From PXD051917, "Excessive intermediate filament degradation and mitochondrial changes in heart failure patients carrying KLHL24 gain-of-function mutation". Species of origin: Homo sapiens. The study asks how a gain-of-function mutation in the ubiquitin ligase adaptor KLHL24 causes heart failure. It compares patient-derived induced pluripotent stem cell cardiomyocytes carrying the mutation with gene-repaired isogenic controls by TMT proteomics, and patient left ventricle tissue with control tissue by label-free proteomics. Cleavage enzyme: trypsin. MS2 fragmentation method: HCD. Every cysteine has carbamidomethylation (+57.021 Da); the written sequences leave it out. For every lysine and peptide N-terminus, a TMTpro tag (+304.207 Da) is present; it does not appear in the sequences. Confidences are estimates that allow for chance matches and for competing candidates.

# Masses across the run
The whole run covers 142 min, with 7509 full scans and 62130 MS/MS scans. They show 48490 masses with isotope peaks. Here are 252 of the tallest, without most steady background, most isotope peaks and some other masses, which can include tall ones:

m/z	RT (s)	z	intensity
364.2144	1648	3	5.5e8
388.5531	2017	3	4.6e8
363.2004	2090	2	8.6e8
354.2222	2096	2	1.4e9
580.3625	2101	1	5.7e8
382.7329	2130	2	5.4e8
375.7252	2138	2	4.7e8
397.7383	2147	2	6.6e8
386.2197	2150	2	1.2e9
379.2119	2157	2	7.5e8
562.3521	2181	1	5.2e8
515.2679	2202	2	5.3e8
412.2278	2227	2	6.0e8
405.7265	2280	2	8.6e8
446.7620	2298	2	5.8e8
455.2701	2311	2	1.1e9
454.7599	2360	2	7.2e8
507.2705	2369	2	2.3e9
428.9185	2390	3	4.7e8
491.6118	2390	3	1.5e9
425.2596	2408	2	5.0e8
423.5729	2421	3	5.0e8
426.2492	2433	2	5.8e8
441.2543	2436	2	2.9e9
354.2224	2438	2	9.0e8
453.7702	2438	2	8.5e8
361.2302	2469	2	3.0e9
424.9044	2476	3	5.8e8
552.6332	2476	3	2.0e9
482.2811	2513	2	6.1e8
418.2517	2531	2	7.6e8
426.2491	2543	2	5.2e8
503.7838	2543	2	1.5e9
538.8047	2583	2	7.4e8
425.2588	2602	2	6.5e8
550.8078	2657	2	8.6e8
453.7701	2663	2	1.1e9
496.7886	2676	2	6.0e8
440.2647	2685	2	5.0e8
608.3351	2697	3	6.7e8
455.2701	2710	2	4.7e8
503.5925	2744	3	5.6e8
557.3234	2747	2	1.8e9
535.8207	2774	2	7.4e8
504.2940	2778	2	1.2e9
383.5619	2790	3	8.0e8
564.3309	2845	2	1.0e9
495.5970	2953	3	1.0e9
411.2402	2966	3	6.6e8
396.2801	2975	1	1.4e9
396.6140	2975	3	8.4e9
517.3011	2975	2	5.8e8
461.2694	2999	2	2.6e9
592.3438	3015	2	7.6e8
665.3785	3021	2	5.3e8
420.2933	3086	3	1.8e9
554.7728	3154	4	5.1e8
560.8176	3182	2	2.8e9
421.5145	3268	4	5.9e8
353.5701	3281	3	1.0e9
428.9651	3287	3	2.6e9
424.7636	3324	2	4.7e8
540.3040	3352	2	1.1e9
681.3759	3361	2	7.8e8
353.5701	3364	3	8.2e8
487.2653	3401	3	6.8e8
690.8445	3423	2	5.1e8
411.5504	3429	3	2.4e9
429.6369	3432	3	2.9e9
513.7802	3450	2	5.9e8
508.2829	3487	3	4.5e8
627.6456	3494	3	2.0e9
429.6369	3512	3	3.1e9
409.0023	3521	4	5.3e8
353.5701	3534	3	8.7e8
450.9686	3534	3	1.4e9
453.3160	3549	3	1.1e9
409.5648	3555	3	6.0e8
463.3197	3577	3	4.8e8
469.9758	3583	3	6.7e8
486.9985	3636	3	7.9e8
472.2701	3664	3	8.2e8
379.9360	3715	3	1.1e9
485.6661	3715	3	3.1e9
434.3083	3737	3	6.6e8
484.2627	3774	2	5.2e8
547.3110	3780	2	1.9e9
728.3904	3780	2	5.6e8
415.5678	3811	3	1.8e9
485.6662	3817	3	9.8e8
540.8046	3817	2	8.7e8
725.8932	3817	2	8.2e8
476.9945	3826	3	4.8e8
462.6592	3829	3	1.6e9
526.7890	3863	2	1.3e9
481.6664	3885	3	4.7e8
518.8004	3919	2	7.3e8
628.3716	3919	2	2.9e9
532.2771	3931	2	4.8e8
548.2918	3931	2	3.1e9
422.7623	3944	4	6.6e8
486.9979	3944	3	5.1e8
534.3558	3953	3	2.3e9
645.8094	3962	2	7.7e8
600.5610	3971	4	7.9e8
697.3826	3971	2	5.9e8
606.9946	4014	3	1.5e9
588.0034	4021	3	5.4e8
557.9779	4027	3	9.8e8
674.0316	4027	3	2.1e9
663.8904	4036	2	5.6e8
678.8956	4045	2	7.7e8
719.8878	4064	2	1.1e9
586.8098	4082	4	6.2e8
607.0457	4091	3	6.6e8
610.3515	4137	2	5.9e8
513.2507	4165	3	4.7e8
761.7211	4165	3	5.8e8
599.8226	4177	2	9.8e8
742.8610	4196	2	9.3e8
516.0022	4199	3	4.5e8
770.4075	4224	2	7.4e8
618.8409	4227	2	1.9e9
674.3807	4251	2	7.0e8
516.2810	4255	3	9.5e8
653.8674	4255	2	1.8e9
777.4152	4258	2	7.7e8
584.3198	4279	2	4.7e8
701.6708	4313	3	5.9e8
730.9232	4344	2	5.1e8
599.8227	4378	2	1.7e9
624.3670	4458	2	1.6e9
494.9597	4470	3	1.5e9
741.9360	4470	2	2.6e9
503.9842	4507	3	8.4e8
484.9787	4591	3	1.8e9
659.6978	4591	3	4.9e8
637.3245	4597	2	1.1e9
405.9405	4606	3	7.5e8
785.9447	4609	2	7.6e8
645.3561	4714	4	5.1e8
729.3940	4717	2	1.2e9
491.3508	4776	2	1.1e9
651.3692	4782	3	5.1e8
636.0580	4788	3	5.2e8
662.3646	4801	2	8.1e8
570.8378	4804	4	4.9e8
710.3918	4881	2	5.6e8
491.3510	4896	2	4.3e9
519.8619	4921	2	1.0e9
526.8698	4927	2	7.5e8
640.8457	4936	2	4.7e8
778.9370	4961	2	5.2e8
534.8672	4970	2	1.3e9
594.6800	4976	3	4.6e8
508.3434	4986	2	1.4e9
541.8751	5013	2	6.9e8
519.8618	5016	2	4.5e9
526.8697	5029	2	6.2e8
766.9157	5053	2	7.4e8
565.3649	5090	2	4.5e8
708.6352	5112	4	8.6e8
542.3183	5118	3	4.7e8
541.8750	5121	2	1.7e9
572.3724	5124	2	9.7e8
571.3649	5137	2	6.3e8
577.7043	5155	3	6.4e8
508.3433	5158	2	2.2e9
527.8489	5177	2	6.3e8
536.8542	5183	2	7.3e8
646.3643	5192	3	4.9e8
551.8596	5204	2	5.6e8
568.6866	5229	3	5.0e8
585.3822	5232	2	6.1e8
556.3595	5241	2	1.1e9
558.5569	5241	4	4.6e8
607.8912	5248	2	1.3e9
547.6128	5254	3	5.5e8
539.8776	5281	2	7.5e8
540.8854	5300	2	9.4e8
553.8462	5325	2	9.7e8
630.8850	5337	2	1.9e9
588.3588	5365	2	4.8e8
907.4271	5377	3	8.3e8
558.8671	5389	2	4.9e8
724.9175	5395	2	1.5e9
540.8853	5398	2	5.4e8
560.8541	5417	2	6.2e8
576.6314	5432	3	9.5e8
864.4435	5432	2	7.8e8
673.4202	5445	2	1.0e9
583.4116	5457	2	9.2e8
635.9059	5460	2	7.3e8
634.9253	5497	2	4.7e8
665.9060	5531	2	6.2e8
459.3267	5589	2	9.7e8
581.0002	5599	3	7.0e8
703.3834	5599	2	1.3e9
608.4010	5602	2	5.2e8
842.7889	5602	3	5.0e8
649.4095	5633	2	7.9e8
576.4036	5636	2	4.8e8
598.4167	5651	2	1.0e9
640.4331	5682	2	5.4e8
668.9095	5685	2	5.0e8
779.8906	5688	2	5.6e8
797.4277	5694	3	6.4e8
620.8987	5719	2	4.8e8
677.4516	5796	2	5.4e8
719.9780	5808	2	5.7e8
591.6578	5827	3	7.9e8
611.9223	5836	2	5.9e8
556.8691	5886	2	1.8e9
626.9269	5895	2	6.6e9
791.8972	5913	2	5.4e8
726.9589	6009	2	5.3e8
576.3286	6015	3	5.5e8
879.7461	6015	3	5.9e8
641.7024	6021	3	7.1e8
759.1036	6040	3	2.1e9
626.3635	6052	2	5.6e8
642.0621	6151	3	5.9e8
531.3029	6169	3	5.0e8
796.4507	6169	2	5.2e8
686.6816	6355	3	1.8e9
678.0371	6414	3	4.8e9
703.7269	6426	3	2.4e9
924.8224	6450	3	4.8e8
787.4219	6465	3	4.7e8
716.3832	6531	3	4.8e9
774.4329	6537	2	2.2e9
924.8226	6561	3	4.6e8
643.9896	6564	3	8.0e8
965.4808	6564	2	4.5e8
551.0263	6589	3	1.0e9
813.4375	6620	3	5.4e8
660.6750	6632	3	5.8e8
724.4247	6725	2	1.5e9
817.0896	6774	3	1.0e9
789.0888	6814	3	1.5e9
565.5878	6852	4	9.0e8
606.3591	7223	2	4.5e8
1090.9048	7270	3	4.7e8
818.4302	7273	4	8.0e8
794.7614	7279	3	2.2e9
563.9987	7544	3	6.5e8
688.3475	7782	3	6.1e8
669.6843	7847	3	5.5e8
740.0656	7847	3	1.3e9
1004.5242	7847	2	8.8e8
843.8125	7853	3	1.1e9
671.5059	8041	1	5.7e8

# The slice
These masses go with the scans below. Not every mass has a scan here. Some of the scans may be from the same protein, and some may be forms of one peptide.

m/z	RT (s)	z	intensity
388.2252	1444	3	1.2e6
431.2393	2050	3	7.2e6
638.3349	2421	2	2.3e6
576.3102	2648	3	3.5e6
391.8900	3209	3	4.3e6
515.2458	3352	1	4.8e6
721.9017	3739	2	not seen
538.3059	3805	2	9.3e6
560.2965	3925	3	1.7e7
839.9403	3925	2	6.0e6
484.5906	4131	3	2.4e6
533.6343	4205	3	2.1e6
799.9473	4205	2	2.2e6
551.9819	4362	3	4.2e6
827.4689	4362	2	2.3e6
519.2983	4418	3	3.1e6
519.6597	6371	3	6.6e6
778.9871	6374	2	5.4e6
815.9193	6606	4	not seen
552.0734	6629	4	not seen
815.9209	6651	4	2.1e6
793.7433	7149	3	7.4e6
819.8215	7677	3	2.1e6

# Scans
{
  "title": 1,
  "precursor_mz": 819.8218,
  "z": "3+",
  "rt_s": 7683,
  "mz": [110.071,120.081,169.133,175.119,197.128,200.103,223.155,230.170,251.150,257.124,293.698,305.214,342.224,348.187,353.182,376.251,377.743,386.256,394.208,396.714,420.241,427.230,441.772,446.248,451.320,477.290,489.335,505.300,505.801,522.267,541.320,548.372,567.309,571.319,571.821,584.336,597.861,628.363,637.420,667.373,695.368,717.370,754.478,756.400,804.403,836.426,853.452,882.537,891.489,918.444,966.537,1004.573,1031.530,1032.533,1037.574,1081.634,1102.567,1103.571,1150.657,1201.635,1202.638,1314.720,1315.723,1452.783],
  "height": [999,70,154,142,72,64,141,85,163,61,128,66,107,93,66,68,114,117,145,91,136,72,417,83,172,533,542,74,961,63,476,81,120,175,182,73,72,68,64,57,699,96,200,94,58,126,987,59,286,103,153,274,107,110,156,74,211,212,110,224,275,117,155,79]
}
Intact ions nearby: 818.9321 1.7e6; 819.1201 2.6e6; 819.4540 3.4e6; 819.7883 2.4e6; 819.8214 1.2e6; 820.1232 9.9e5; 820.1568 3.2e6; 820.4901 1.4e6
Explained peaks:
  175.12 y1 +R
  756.40 y8
  853.45 y9 +P
  427.23 y9++
  966.54 y10 +L
  1037.57 y11 +A
  1150.66 y12 +L
  376.25 b1 +A
  489.34 b2 +L
  754.48 b5 +PPA
  882.54 b6 +Q
  1081.63 b9 +AGA
  836.43 y9-NH3
  200.10 int AGA
  257.12 int QAG
  353.18 int PPAS
  394.21 int PPAQ
  522.27 int PPAQAG
  305.21 cleaved tag
Best hit: ALPPAQAGALLLALPPASPSAAR (prob. 0.99)
Probable co-eluting peptide: DFQPVLHLVALNSPLSGGMR, 3+, precursor 819.12. Ions: b2 567.31, b3 695.37, y7 717.37, y8 804.40, b5 891.49, y9 918.44, b6 1004.57, y10 1031.53, y11 1102.57, y12 1201.64, y13 1314.72

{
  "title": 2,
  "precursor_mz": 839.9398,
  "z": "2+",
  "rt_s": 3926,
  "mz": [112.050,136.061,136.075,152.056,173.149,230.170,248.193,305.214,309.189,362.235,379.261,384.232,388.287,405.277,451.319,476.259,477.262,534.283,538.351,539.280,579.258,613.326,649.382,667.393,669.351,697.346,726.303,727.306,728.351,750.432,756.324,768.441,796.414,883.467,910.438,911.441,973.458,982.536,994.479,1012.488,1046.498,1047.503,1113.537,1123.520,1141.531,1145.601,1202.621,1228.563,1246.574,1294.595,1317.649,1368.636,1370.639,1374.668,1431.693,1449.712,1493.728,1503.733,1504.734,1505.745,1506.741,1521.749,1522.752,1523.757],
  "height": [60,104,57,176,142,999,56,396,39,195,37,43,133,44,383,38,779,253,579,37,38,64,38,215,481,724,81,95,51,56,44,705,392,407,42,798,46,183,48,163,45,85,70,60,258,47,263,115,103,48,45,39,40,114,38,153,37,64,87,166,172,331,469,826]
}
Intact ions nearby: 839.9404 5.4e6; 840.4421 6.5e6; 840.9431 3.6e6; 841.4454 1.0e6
Explained peaks:
  451.32 y1 +K
  538.35 y2 +S
  667.39 y3 +E
  768.44 y4 +T
  883.47 y5 +D
  982.54 y6 +V
  1145.60 y7 +Y
  1202.62 y8 +G
  1317.65 y9 +D
  362.24 b1 +G
  477.26 b2 +D
  534.28 b3 +G
  697.35 b4 +Y
  796.41 b5 +V
  911.44 b6 +D
  1012.49 b7 +T
  1141.53 b8 +E
  1228.56 b9 +S
  649.38 y3-H2O
  750.43 y4-H2O
  994.48 b7-H2O
  1123.52 b8-H2O
  669.35 a4
  1113.54 a8
  136.08 immonium Y
  305.21 cleaved tag
Best hit: GDGYVDTESK (prob. 0.99)

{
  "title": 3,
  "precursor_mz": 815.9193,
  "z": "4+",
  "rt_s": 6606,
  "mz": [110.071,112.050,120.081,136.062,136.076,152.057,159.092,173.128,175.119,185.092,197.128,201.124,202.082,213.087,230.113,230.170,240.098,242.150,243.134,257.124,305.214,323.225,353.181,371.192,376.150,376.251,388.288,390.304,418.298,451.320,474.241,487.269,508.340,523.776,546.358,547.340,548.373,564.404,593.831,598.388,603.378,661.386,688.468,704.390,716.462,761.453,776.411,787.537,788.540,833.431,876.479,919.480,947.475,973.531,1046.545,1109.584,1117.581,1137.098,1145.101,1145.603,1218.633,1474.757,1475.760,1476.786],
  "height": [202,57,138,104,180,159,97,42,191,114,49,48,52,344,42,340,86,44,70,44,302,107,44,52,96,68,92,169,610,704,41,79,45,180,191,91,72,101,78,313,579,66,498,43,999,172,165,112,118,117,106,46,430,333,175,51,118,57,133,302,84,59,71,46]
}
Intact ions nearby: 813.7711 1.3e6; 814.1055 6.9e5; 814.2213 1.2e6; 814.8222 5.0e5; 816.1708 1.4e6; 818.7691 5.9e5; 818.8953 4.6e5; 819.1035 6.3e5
Explained peaks:
  451.32 y1 +K
  598.39 y2 +F
  761.45 y3 +Y
  876.48 y4 +D
  973.53 y5 +P
  487.27 y5++
  418.30 b1 +I
  547.34 b2 +E
  661.39 b4 +GG
  776.41 b5 +N(deam)
  833.43 b6 +G
  947.48 b7 +N
  1046.55 b8 +V
  1117.58 b9 +A
  1218.63 b10 +T
  1474.76 b12 +QQ
  390.30 a1
  919.48 a7
  353.18 int LEQ-H2O
  371.19 int LEQ
  376.15 int PDY
  120.08 immonium F
  136.08 immonium Y
  305.21 cleaved tag
  1475.76 b12 isotope
Best hit: IEGGN(deam)GNVATQQNSLEQLEPDYFK (prob. 0.99)

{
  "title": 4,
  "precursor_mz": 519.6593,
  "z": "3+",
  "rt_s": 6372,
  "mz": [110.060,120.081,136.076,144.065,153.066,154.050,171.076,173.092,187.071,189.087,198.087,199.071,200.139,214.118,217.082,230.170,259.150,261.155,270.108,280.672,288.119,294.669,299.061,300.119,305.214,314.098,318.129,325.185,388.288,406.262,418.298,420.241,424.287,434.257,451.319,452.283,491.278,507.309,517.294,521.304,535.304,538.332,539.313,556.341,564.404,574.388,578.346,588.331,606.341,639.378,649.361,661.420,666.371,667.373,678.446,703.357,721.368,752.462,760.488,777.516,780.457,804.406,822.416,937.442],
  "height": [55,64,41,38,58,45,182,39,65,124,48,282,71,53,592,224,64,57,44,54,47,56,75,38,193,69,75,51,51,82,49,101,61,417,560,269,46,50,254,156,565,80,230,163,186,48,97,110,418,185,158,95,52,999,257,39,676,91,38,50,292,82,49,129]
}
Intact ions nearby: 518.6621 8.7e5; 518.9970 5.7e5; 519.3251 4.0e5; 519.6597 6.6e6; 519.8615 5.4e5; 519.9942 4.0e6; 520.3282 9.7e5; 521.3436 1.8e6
Explained peaks:
  451.32 y1 +K
  564.40 y2 +L
  678.45 y3 +N
  777.52 y4 +V
  452.28 b1 +F
  539.31 b2 +S
  667.37 b3 +Q
  780.46 b4 +I
  661.42 y3-NH3
  760.49 y4-NH3
  521.30 b2-H2O
  649.36 b3-H2O
  424.29 a1
  639.38 a3
  752.46 a4
  120.08 immonium F
  305.21 cleaved tag
Best hit: FSQIVNLK (prob. 0.99)

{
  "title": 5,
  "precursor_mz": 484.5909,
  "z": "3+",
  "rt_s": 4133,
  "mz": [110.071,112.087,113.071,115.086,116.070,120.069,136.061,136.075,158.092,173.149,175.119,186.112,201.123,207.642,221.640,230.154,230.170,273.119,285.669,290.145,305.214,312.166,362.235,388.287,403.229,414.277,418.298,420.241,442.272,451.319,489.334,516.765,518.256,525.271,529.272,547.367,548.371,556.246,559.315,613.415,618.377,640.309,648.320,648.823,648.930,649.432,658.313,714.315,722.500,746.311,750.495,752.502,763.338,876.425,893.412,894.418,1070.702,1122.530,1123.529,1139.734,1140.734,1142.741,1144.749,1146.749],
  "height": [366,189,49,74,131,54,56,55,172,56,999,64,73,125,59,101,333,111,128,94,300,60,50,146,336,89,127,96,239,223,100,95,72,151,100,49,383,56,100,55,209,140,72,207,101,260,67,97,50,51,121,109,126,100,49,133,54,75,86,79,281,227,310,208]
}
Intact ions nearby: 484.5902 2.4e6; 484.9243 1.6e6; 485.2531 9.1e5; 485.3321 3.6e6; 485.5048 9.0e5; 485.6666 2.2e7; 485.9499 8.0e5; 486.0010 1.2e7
Explained peaks:
  175.12 y1 +R
  290.15 y2 +D
  403.23 y3 +L
  518.26 y4 +D
  763.34 y6 +NM
  876.43 y7 +L
  516.77 y8++ +R
  420.24 b1 +D
  525.27 b6++
  158.09 y1-NH3
  273.12 y2-NH3
  746.31 y6-NH3
  559.32 b2-NH3
  112.09 immonium R-NH3
  305.21 cleaved tag
Best hit: DRLNMDLDR (prob. 0.99)

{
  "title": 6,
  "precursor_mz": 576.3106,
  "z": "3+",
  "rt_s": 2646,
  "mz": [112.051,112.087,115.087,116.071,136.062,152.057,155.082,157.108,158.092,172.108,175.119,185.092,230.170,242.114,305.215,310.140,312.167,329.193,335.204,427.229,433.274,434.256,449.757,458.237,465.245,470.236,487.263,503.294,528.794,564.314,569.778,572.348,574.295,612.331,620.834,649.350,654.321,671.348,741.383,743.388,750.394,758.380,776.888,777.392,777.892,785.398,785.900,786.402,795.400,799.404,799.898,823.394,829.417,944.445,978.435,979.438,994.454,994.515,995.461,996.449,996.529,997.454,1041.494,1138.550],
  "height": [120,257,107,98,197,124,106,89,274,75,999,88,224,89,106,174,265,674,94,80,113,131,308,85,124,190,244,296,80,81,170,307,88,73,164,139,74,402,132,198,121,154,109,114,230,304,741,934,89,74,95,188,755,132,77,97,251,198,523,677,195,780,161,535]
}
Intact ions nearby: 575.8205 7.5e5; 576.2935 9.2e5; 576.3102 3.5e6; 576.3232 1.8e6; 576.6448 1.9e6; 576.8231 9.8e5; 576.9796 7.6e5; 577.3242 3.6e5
Explained peaks:
  175.12 y1 +R
  487.26 y5
  574.30 y6 +S
  671.35 y7 +P
  758.38 y8 +S
  829.42 y9 +A
  944.45 y10 +D
  1041.49 y11 +P
  1138.55 y12 +P
  569.78 y12++
  433.27 b1 +Q
  449.76 b5++
  528.79 b7++ +AS
  620.83 b9++ +PS
  741.38 b12++ +PGS
  157.11 y1-H2O
  158.09 y1-NH3
  470.24 y5-NH3
  654.32 y7-NH3
  572.35 b2-NH3
  335.20 b3-NH3++
  242.11 int SPG
  310.14 int PPD
  112.09 immonium R-NH3
  305.22 cleaved tag
Best hit: QRPPDASPSPGSAR (prob. 0.99)

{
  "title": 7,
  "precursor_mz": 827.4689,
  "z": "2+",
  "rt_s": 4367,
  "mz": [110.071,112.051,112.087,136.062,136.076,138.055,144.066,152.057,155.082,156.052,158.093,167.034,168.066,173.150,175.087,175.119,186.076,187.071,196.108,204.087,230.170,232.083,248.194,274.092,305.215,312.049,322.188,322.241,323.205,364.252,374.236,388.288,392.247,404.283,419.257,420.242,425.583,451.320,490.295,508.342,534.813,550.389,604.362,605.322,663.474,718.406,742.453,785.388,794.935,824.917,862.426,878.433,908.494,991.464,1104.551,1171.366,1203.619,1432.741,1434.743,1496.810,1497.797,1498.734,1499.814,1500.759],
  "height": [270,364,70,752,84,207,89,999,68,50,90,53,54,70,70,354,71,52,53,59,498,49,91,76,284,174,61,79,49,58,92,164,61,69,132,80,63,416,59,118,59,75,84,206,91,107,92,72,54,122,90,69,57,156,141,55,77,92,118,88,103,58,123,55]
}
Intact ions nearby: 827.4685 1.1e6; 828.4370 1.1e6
Explained peaks:
  451.32 y1 +K
  550.39 y2 +V
  663.47 y3 +L
  419.26 b1 +N
  490.30 b2 +A
  605.32 b3 +D
  862.43 b5 +QE
  991.46 b6 +E
  1104.55 b7 +L
  1203.62 b8 +V
  305.22 cleaved tag
Best hit: NADQEELVK (prob. 0.99)

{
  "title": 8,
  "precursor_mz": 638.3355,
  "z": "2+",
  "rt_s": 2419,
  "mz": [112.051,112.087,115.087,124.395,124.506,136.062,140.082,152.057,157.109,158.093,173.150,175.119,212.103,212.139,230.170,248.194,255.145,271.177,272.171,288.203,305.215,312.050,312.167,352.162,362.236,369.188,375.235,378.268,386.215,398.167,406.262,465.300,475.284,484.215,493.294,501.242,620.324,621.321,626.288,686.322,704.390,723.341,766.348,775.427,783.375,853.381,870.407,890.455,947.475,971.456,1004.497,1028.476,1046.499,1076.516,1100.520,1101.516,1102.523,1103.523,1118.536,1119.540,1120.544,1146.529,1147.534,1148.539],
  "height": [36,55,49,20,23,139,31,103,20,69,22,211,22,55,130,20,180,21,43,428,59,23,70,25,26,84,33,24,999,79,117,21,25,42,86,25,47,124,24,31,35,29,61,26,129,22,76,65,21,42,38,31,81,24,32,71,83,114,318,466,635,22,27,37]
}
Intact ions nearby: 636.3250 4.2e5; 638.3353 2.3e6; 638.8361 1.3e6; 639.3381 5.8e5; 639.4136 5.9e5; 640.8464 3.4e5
Explained peaks:
  175.12 y1 +R
  272.17 y2 +P
  386.22 y4 +GG
  501.24 y5 +D
  686.32 y8 +GGA
  783.38 y9 +P
  870.41 y10 +S
  406.26 b1 +T
  493.29 b2 +S
  704.39 b5 +PGG
  775.43 b6 +A
  890.46 b7 +D
  947.48 b8 +G
  1004.50 b9 +G
  157.11 y1-H2O
  158.09 y1-NH3
  255.15 y2-NH3
  312.17 y3-NH3
  369.19 y4-NH3
  484.22 y5-NH3
  766.35 y9-NH3
  853.38 y10-NH3
  475.28 b2-H2O
  378.27 a1
  465.30 a2
  212.10 int PGG
  398.17 int PGGAD
  112.09 immonium R-NH3
  305.22 cleaved tag
Best hit: TSPGGADGGPR (prob. 0.99)

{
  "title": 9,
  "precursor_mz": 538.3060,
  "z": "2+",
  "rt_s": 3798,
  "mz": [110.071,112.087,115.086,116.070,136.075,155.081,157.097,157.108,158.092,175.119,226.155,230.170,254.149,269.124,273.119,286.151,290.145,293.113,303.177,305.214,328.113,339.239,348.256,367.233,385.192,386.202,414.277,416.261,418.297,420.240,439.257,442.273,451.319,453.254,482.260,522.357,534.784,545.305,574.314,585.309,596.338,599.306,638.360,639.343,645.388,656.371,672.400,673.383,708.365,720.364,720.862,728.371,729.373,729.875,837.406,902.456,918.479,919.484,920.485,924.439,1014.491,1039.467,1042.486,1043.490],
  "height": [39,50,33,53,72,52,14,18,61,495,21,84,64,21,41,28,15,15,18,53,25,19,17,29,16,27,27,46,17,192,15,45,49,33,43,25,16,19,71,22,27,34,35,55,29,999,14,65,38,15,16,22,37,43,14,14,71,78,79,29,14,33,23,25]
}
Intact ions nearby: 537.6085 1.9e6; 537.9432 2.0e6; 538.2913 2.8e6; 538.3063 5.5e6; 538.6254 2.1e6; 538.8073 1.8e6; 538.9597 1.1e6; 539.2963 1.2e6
Explained peaks:
  175.12 y1 +R
  290.15 y2 +D
  656.37 y6
  420.24 b1 +D
  574.31 b3 +PG
  673.38 b4 +V
  157.11 y1-H2O
  158.09 y1-NH3
  273.12 y2-NH3
  386.20 y3-NH3
  638.36 y6-H2O
  639.34 y6-NH3
  645.39 a4
  155.08 int PG
  157.10 int GV
  254.15 int PGV
  367.23 int PGVL
  482.26 int PGVLD
  112.09 immonium R-NH3
  305.21 cleaved tag
Best hit: DPGVLDR (prob. 0.99)
Probable co-eluting peptide: IRDSEYEIQR, 3+, precursor 538.29. Ions: y2 303.18, y3 416.26, y4 545.31, y5 708.37, y6 837.41, y7 924.44, y8 1039.47

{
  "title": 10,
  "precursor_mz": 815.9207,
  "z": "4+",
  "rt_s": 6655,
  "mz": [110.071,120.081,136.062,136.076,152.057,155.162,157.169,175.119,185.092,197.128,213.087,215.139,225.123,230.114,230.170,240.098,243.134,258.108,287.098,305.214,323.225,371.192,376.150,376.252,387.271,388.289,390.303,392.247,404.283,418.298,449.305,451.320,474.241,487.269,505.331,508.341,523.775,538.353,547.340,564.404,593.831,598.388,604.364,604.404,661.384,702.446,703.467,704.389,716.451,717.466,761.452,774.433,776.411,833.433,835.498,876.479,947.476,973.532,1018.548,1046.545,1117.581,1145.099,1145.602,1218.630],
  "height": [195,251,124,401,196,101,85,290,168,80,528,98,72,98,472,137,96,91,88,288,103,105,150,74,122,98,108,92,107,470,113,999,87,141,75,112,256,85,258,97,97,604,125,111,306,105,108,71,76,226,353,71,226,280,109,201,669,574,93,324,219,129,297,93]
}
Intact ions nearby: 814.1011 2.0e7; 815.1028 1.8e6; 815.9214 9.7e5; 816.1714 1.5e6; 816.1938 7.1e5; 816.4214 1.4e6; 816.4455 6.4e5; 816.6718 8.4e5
Same precursor as scan 3. The peaks in common include that scan's b9, b10, y1, y2, y3, y4, y5 and y5++.
Explained peaks:
  451.32 y1 +K
  598.39 y2 +F
  761.45 y3 +Y
  876.48 y4 +D
  973.53 y5 +P
  487.27 y5++
  418.30 b1 +I
  547.34 b2 +E
  604.36 b3 +G
  661.38 b4 +G
  776.41 b5 +N(deam)
  833.43 b6 +G
  947.48 b7 +N
  1046.55 b8 +V
  1117.58 b9 +A
  1218.63 b10 +T
  390.30 a1
  1018.55 a8
  185.09 int PD-CO
  213.09 int PD
  215.14 int LE-CO
  225.12 int LE-H2O
  230.11 int TQ
  240.10 int EQ-H2O
  243.13 int LE
  258.11 int EQ
  287.10 int N(deam)GN
  371.19 int LEQ
  376.15 int PDY
  120.08 immonium F
  136.08 immonium Y
  305.21 cleaved tag
Best hit: IEGGN(deam)GNVATQQNSLEQLEPDYFK (prob. 0.99)

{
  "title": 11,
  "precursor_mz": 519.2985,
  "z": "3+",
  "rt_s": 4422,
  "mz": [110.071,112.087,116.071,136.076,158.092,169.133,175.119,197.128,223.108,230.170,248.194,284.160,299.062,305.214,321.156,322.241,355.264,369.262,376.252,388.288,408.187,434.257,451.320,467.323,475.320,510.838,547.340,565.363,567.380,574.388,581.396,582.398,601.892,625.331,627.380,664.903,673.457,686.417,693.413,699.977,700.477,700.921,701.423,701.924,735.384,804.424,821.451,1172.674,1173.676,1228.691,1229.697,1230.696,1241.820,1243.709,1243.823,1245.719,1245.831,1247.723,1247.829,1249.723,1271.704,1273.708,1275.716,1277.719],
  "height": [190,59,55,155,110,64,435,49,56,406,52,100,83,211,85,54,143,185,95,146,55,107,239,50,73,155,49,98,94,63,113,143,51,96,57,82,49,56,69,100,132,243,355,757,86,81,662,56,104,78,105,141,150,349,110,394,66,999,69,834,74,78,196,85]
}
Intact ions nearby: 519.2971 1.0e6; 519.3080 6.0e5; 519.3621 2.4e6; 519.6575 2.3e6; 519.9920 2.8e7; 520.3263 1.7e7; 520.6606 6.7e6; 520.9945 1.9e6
Explained peaks:
  451.32 y1 +K
  565.36 y2 +N
  434.26 b1 +E
  547.34 b2 +L
  305.21 cleaved tag
Best hit: ELESEVNK (prob. 0.90)

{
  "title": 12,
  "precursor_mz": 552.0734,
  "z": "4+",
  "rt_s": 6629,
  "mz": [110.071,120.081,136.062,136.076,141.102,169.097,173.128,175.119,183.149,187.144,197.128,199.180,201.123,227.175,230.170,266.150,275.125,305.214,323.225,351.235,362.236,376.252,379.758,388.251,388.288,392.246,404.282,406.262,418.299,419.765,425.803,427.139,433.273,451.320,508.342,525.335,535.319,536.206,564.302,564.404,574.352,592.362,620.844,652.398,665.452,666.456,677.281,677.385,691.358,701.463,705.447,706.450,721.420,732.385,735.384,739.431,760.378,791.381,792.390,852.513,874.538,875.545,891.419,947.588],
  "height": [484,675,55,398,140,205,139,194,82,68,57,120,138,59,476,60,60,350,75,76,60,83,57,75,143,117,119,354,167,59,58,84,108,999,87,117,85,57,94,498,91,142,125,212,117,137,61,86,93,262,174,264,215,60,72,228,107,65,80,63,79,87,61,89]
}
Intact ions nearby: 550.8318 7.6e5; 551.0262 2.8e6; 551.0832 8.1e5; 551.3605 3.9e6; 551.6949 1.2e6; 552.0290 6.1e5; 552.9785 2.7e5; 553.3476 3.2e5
Explained peaks:
  451.32 y1 +K
  564.40 y2 +L
  701.46 y3 +H
  351.24 y3++
  419.77 y4++ +H
  564.30 y6++ +CE
  620.84 y7++ +I
  677.39 y8++ +L
  406.26 b1 +T
  652.40 b3 +FV
  739.43 b4 +S
  852.51 b5 +L
  535.32 b2-H2O
  721.42 b4-H2O
  947.59 b6-H2O
  525.34 a2
  173.13 int SL-CO
  199.18 int LL-CO
  201.12 int SL
  227.18 int LL
  275.13 int HH
  427.14 int CEH
  110.07 immonium H
  120.08 immonium F
  305.21 cleaved tag
Best hit: TFVSLLICEHHLK (prob. 0.99)

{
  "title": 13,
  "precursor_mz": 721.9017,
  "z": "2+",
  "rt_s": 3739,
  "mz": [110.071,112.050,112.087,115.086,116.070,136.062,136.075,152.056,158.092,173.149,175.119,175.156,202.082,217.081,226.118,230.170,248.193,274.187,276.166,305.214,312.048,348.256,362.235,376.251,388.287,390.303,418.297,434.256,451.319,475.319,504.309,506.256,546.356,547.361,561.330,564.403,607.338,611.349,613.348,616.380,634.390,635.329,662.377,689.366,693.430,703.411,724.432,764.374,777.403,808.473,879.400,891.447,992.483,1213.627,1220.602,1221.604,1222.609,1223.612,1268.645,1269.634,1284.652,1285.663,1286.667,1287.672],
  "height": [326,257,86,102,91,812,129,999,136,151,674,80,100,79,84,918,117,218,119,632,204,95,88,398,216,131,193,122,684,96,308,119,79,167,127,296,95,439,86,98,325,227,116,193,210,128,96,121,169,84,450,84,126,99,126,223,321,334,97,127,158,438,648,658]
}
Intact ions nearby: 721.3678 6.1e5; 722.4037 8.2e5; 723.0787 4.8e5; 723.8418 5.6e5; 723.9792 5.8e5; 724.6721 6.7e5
Explained peaks:
  451.32 y1 +K
  564.40 y2 +I
  808.47 y4 +ED
  362.24 b1 +G
  635.33 b4 +ASD
  764.37 b5 +E
  879.40 b6 +D
  992.48 b7 +I
  607.34 a4
  305.21 cleaved tag
Best hit: GASDEDIK (prob. 0.80); alternatively GASDEDLK (prob. 0.10)
Probable co-eluting peptide: AQGTDNSDQSEICK, 3+, precursor 721.03. Ions: b2 504.31, b3 561.33, y2 611.35, b4 662.38, y3 724.43, b5 777.40, b6 891.45

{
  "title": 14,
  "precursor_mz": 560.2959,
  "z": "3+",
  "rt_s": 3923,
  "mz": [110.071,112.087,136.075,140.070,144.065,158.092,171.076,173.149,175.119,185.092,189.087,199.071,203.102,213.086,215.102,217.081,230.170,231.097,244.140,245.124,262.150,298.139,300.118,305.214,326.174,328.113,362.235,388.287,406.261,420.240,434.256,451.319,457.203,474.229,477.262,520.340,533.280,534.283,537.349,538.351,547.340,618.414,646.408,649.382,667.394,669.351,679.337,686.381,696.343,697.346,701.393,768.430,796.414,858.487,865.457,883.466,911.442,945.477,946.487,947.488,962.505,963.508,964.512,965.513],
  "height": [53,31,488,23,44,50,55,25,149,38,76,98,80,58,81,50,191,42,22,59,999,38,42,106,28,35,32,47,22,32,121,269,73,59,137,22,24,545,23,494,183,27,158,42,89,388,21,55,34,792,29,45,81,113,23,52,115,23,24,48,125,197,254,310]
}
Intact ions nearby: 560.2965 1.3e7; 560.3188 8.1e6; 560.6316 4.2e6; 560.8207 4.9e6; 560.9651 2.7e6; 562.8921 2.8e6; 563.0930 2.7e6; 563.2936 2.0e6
The same neutral mass as scan 2, in a different charge state and at about the same time. Shared peaks include scan 2's b3, b4, b5, b6, y1, y2, y3 and y5.
Explained peaks:
  451.32 y1 +K
  538.35 y2 +S
  667.39 y3 +E
  883.47 y5 +DT
  362.24 b1 +G
  477.26 b2 +D
  534.28 b3 +G
  697.35 b4 +Y
  796.41 b5 +V
  911.44 b6 +D
  520.34 y2-H2O
  649.38 y3-H2O
  865.46 y5-H2O
  965.51 y6-NH3
  679.34 b4-H2O
  669.35 a4
  189.09 int DT-CO
  199.07 int DT-H2O
  203.10 int TE-CO
  213.09 int TE-H2O
  215.10 int VD
  217.08 int DT
  231.10 int TE
  136.08 immonium Y
  305.21 cleaved tag
Best hit: GDGYVDTESK (prob. 0.99)
Probable co-eluting peptide: ELVPDSR, 2+, precursor 560.32. Ions: y1 175.12, y2 262.15, y4 474.23, b2 547.34, b3 646.41, y6 686.38, b5 858.49

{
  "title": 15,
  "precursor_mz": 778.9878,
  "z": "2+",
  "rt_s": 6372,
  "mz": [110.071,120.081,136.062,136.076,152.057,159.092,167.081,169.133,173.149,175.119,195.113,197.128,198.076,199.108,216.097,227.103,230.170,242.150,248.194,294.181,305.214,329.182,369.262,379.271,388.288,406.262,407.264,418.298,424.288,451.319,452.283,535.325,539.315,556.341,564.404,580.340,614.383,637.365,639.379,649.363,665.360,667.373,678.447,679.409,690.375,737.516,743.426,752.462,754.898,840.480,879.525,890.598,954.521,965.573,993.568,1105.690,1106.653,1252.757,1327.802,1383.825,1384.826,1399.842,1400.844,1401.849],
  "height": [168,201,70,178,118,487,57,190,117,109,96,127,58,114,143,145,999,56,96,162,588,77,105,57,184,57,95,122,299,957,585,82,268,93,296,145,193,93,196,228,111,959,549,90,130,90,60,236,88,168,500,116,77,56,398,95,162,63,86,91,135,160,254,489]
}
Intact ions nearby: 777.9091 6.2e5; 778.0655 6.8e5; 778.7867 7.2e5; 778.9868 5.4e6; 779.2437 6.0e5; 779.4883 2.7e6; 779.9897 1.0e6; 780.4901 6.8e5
Same neutral mass as scan 4, in a different charge state and at about the same time. Recurring here: scan 4's b1, b2, b3, y1, y2 and y3.
Explained peaks:
  451.32 y1 +K
  564.40 y2 +L
  678.45 y3 +N
  890.60 y5 +IV
  1105.69 y7 +SQ
  452.28 b1 +F
  539.32 b2 +S
  667.37 b3 +Q
  879.53 b5 +IV
  993.57 b6 +N
  1106.65 b7 +L
  649.36 b3-H2O
  424.29 a1
  639.38 a3
  965.57 a6
  216.10 int SQ
  242.15 int QI
  329.18 int SQI
  120.08 immonium F
  305.21 cleaved tag
Best hit: FSQIVNLK (prob. 0.99)

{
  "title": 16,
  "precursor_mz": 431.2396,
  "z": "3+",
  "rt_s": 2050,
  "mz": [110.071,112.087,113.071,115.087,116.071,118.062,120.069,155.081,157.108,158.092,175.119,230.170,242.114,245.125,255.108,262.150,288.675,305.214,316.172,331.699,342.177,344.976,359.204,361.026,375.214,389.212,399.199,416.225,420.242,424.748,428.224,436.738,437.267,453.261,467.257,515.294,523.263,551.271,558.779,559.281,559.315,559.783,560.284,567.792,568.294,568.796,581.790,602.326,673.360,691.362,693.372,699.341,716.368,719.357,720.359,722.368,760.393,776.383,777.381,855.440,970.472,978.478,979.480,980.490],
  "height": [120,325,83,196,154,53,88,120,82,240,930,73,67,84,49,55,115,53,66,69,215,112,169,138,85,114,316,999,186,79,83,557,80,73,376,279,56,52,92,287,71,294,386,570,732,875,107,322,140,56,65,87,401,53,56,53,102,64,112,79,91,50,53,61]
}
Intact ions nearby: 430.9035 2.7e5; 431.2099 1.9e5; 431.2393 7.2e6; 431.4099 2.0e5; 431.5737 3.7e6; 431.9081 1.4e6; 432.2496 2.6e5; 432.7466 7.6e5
Explained peaks:
  175.12 y1 +R
  262.15 y2 +S
  359.20 y3 +P
  416.23 y4 +G
  515.29 y5 +V
  602.33 y6 +S
  716.37 y7 +N
  436.74 y8++ +R
  420.24 b1 +D
  288.68 b2++ +R
  389.21 b4++ +NS
  467.26 b6++ +VG
  157.11 y1-H2O
  158.09 y1-NH3
  245.13 y2-NH3
  342.18 y3-NH3
  399.20 y4-NH3
  699.34 y7-NH3
  855.44 y8-NH3
  428.22 y8-NH3++
  559.32 b2-NH3
  673.36 b3-NH3
  760.39 b4-NH3
  155.08 int GP
  242.11 int GPS
  112.09 immonium R-NH3
  305.21 cleaved tag
Best hit: DRNSVGPSR (prob. 0.99)

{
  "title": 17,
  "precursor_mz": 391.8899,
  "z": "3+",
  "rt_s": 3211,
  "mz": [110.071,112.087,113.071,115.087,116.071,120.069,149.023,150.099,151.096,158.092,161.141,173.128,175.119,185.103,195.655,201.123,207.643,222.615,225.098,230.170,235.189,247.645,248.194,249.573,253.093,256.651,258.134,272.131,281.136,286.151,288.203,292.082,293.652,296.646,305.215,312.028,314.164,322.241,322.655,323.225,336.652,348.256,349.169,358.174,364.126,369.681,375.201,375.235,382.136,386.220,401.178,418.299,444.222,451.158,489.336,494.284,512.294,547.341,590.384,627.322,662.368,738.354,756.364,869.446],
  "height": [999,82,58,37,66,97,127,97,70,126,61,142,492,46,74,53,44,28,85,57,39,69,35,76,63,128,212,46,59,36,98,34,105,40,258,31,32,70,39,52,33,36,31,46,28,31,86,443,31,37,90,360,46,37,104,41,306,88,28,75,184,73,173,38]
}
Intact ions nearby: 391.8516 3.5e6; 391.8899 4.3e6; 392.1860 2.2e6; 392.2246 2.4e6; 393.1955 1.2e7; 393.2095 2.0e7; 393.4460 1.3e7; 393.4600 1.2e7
Explained peaks:
  175.12 y1 +R
  288.20 y2 +I
  375.24 y3 +S
  512.29 y4 +H
  256.65 y4++
  627.32 y5 +D
  314.16 y5++
  756.36 y6 +E
  418.30 b1 +I
  547.34 b2 +E
  662.37 b3 +D
  158.09 y1-NH3
  494.28 y4-H2O
  247.65 y4-H2O++
  738.35 y6-H2O
  369.68 y6-H2O++
  173.13 int SI-CO
  201.12 int SI
  225.10 int HS
  253.09 int DH
  364.13 int EDH-H2O
  382.14 int EDH
  110.07 immonium H
  112.09 immonium R-NH3
  305.22 cleaved tag
Best hit: IEDHSIR (prob. 0.85); alternatively LEDHSIR (prob. 0.10)

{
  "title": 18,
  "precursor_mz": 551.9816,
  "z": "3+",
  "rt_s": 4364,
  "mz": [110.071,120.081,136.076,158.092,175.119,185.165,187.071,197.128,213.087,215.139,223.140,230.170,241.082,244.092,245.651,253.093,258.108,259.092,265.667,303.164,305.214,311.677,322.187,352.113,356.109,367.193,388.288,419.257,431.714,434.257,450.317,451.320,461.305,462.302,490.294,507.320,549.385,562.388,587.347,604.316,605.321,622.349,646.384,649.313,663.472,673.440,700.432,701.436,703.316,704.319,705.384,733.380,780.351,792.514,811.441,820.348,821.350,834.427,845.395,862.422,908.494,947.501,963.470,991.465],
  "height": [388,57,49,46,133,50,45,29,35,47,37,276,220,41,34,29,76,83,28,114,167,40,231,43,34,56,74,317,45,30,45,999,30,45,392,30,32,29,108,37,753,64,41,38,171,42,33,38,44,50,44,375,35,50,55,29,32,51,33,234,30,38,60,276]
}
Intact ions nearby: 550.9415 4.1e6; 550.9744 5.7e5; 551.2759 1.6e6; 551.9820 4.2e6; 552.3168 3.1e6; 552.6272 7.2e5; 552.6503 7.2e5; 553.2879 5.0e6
The same neutral mass as scan 7, in a different charge state and at about the same time. The peaks in common include that scan's b1, b2, b3, b5, b6, y1 and y3.
Explained peaks:
  451.32 y1 +K
  663.47 y3 +LV
  792.51 y4 +E
  419.26 b1 +N
  490.29 b2 +A
  605.32 b3 +D
  733.38 b4 +Q
  862.42 b5 +E
  991.47 b6 +E
  845.40 b5-NH3
  462.30 a2
  705.38 a4
  834.43 a5
  963.47 a6
  187.07 int AD
  241.08 int EE-H2O
  244.09 int DQ
  258.11 int QE
  259.09 int EE
  305.21 cleaved tag
Best hit: NADQEELVK (prob. 0.99)

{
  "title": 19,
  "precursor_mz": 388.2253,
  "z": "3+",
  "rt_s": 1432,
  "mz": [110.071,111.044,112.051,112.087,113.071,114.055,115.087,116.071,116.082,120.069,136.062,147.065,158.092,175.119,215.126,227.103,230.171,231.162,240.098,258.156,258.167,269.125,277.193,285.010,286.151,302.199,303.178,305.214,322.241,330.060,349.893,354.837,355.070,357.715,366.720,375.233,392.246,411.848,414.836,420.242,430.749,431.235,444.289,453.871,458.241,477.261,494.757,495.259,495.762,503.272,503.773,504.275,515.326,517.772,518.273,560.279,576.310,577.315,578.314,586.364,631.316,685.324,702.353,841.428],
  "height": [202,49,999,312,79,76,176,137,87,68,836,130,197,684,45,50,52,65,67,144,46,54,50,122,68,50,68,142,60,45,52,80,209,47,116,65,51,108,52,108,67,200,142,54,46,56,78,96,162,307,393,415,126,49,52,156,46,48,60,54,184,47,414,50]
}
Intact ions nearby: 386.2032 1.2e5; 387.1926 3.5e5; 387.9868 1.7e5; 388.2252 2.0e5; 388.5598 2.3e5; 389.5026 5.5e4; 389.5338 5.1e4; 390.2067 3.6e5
Explained peaks:
  175.12 y1 +R
  303.18 y2 +Q
  431.24 y3 +Q
  560.28 y4 +E
  631.32 y5 +A
  702.35 y6 +A
  231.16 b1++ +R
  302.20 b3++ +AA
  366.72 b4++ +E
  430.75 b5++ +Q
  158.09 y1-NH3
  286.15 y2-NH3
  685.32 y6-NH3
  515.33 b2-NH3
  258.17 b2-NH3++
  586.36 b3-NH3
  357.72 b4-H2O++
  112.09 immonium R-NH3
  305.21 cleaved tag
Best hit: RAAEQQR (prob. 0.99)

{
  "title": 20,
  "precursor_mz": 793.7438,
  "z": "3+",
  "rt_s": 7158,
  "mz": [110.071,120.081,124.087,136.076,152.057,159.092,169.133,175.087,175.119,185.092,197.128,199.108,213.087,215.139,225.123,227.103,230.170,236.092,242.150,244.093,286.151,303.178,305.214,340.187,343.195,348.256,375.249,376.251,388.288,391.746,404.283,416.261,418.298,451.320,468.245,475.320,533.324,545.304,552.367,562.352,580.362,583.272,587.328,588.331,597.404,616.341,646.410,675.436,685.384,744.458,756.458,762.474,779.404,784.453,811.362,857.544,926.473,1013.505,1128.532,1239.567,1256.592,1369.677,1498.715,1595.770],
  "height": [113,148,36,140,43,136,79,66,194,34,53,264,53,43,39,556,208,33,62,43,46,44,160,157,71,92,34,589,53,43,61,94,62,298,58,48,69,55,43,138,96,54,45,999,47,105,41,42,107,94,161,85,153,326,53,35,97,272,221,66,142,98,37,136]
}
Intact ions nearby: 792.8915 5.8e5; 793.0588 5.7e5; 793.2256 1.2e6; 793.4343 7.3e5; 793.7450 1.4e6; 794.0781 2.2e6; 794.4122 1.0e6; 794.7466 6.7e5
Explained peaks:
  175.12 y1 +R
  303.18 y2 +Q
  416.26 y3 +L
  545.30 y4 +E
  616.34 y5 +A
  779.40 y6 +Y
  926.47 y7 +F
  1013.51 y8 +S
  1128.53 y9 +D
  1256.59 y10 +Q
  1369.68 y11 +L
  1498.72 y12 +E
  1595.77 y13 +P
  376.25 b1 +A
  588.33 b3 +PD
  685.38 b4 +P
  784.45 b5 +V
  286.15 y2-NH3
  1239.57 y10-NH3
  348.26 a1
  756.46 a5
  169.13 int PV-CO
  185.09 int PD-CO
  197.13 int PV
  199.11 int PE-CO
  213.09 int PD
  227.10 int PE
  242.15 int LQ
  244.09 int QD
  340.19 int PEL
  468.25 int PELQ
  583.27 int PELQD
  120.08 immonium F
  136.08 immonium Y
  305.21 cleaved tag
Best hit: APDPVPELQDSFYAELQR (prob. 0.99)

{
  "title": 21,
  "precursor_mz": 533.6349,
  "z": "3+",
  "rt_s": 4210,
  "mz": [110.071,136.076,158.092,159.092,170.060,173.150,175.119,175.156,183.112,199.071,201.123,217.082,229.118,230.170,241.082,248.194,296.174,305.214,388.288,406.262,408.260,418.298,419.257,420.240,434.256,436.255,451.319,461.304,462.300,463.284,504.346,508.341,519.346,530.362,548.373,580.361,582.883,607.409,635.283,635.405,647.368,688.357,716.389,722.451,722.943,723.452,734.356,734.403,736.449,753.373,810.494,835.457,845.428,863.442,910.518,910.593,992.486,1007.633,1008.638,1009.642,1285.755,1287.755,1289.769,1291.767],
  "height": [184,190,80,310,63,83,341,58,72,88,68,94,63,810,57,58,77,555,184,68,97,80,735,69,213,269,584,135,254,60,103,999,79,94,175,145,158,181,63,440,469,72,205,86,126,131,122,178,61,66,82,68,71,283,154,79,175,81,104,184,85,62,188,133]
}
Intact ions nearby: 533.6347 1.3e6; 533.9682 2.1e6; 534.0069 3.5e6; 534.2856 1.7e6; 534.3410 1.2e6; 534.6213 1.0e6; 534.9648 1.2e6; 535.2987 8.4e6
Explained peaks:
  451.32 y1 +K
  508.34 y2 +G
  607.41 y3 +V
  736.45 y4 +E
  419.26 b1 +N
  647.37 b3 +ID
  734.40 b4 +S
  863.44 b5 +E
  992.49 b6 +E
  716.39 b4-H2O
  845.43 b5-H2O
  504.35 a2
  305.21 cleaved tag
Best hit: NIDSEEVGK (prob. 0.99)

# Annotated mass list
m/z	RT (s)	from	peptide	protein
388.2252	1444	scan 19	RAAEQQR	EBAG9
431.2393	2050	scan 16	DRNSVGPSR	DNAJB4
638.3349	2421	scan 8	TSPGGADGGPR	DACT3
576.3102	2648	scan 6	QRPPDASPSPGSAR	DACT3
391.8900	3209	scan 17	IEDHSIR	PIK3R4 (or a close relative)
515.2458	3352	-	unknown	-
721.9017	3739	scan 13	GASDEDIK (I or L uncertain)	DNAJB4 (or a close relative)
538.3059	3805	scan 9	DPGVLDR	S100A11
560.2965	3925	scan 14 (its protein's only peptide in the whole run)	GDGYVDTESK	SELENOW (rests on one peptide)
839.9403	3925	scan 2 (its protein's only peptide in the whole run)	GDGYVDTESK	SELENOW (rests on one peptide)
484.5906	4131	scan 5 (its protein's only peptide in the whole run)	DRLNMDLDR	WAPL (rests on one peptide)
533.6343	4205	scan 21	NIDSEEVGK	COL6A3
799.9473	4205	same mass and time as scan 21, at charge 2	NIDSEEVGK	COL6A3
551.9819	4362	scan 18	NADQEELVK	COL6A3
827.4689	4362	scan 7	NADQEELVK	COL6A3
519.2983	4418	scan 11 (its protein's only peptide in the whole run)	ELESEVNK	FGL2 (rests on one peptide)
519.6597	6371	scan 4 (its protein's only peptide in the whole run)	FSQIVNLK	CPSF2 (rests on one peptide)
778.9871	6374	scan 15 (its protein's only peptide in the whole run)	FSQIVNLK	CPSF2 (rests on one peptide)
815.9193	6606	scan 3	IEGGN(deam)GNVATQQNSLEQLEPDYFK	EBAG9
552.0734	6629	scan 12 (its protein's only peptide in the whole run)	TFVSLLICEHHLK	RIGI (rests on one peptide)
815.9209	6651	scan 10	IEGGN(deam)GNVATQQNSLEQLEPDYFK	EBAG9
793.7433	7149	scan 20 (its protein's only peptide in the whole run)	APDPVPELQDSFYAELQR	SYNPO2L (rests on one peptide)
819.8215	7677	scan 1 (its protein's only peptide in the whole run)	ALPPAQAGALLLALPPASPSAAR	IRGQ (rests on one peptide)

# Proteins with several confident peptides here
- Scans 3, 10 and 19: 2 peptides of Receptor-binding cancer antigen expressed on SiSo cells (EBAG9, O00559). These scans cover residues 73-96 and 184-190 of its 213 residues.
- Scans 6 and 8: 2 peptides of Dapper homolog 3 (DACT3, Q96B18). These scans cover residues 270-280 and 287-300 of its 629 residues.
- Scans 7, 18 and 21: 2 peptides of Collagen alpha-3(VI) chain (COL6A3, P12111). These scans cover residues 1372-1380 and 1780-1788 of its 3177 residues.
- Scans 13 and 16: 2 peptides of DnaJ homolog subfamily B member 4 (DNAJB4, Q9UDY4). These scans cover residues 14-21 and 145-153 of its 337 residues. 1 of the peptides could also come from a close relative.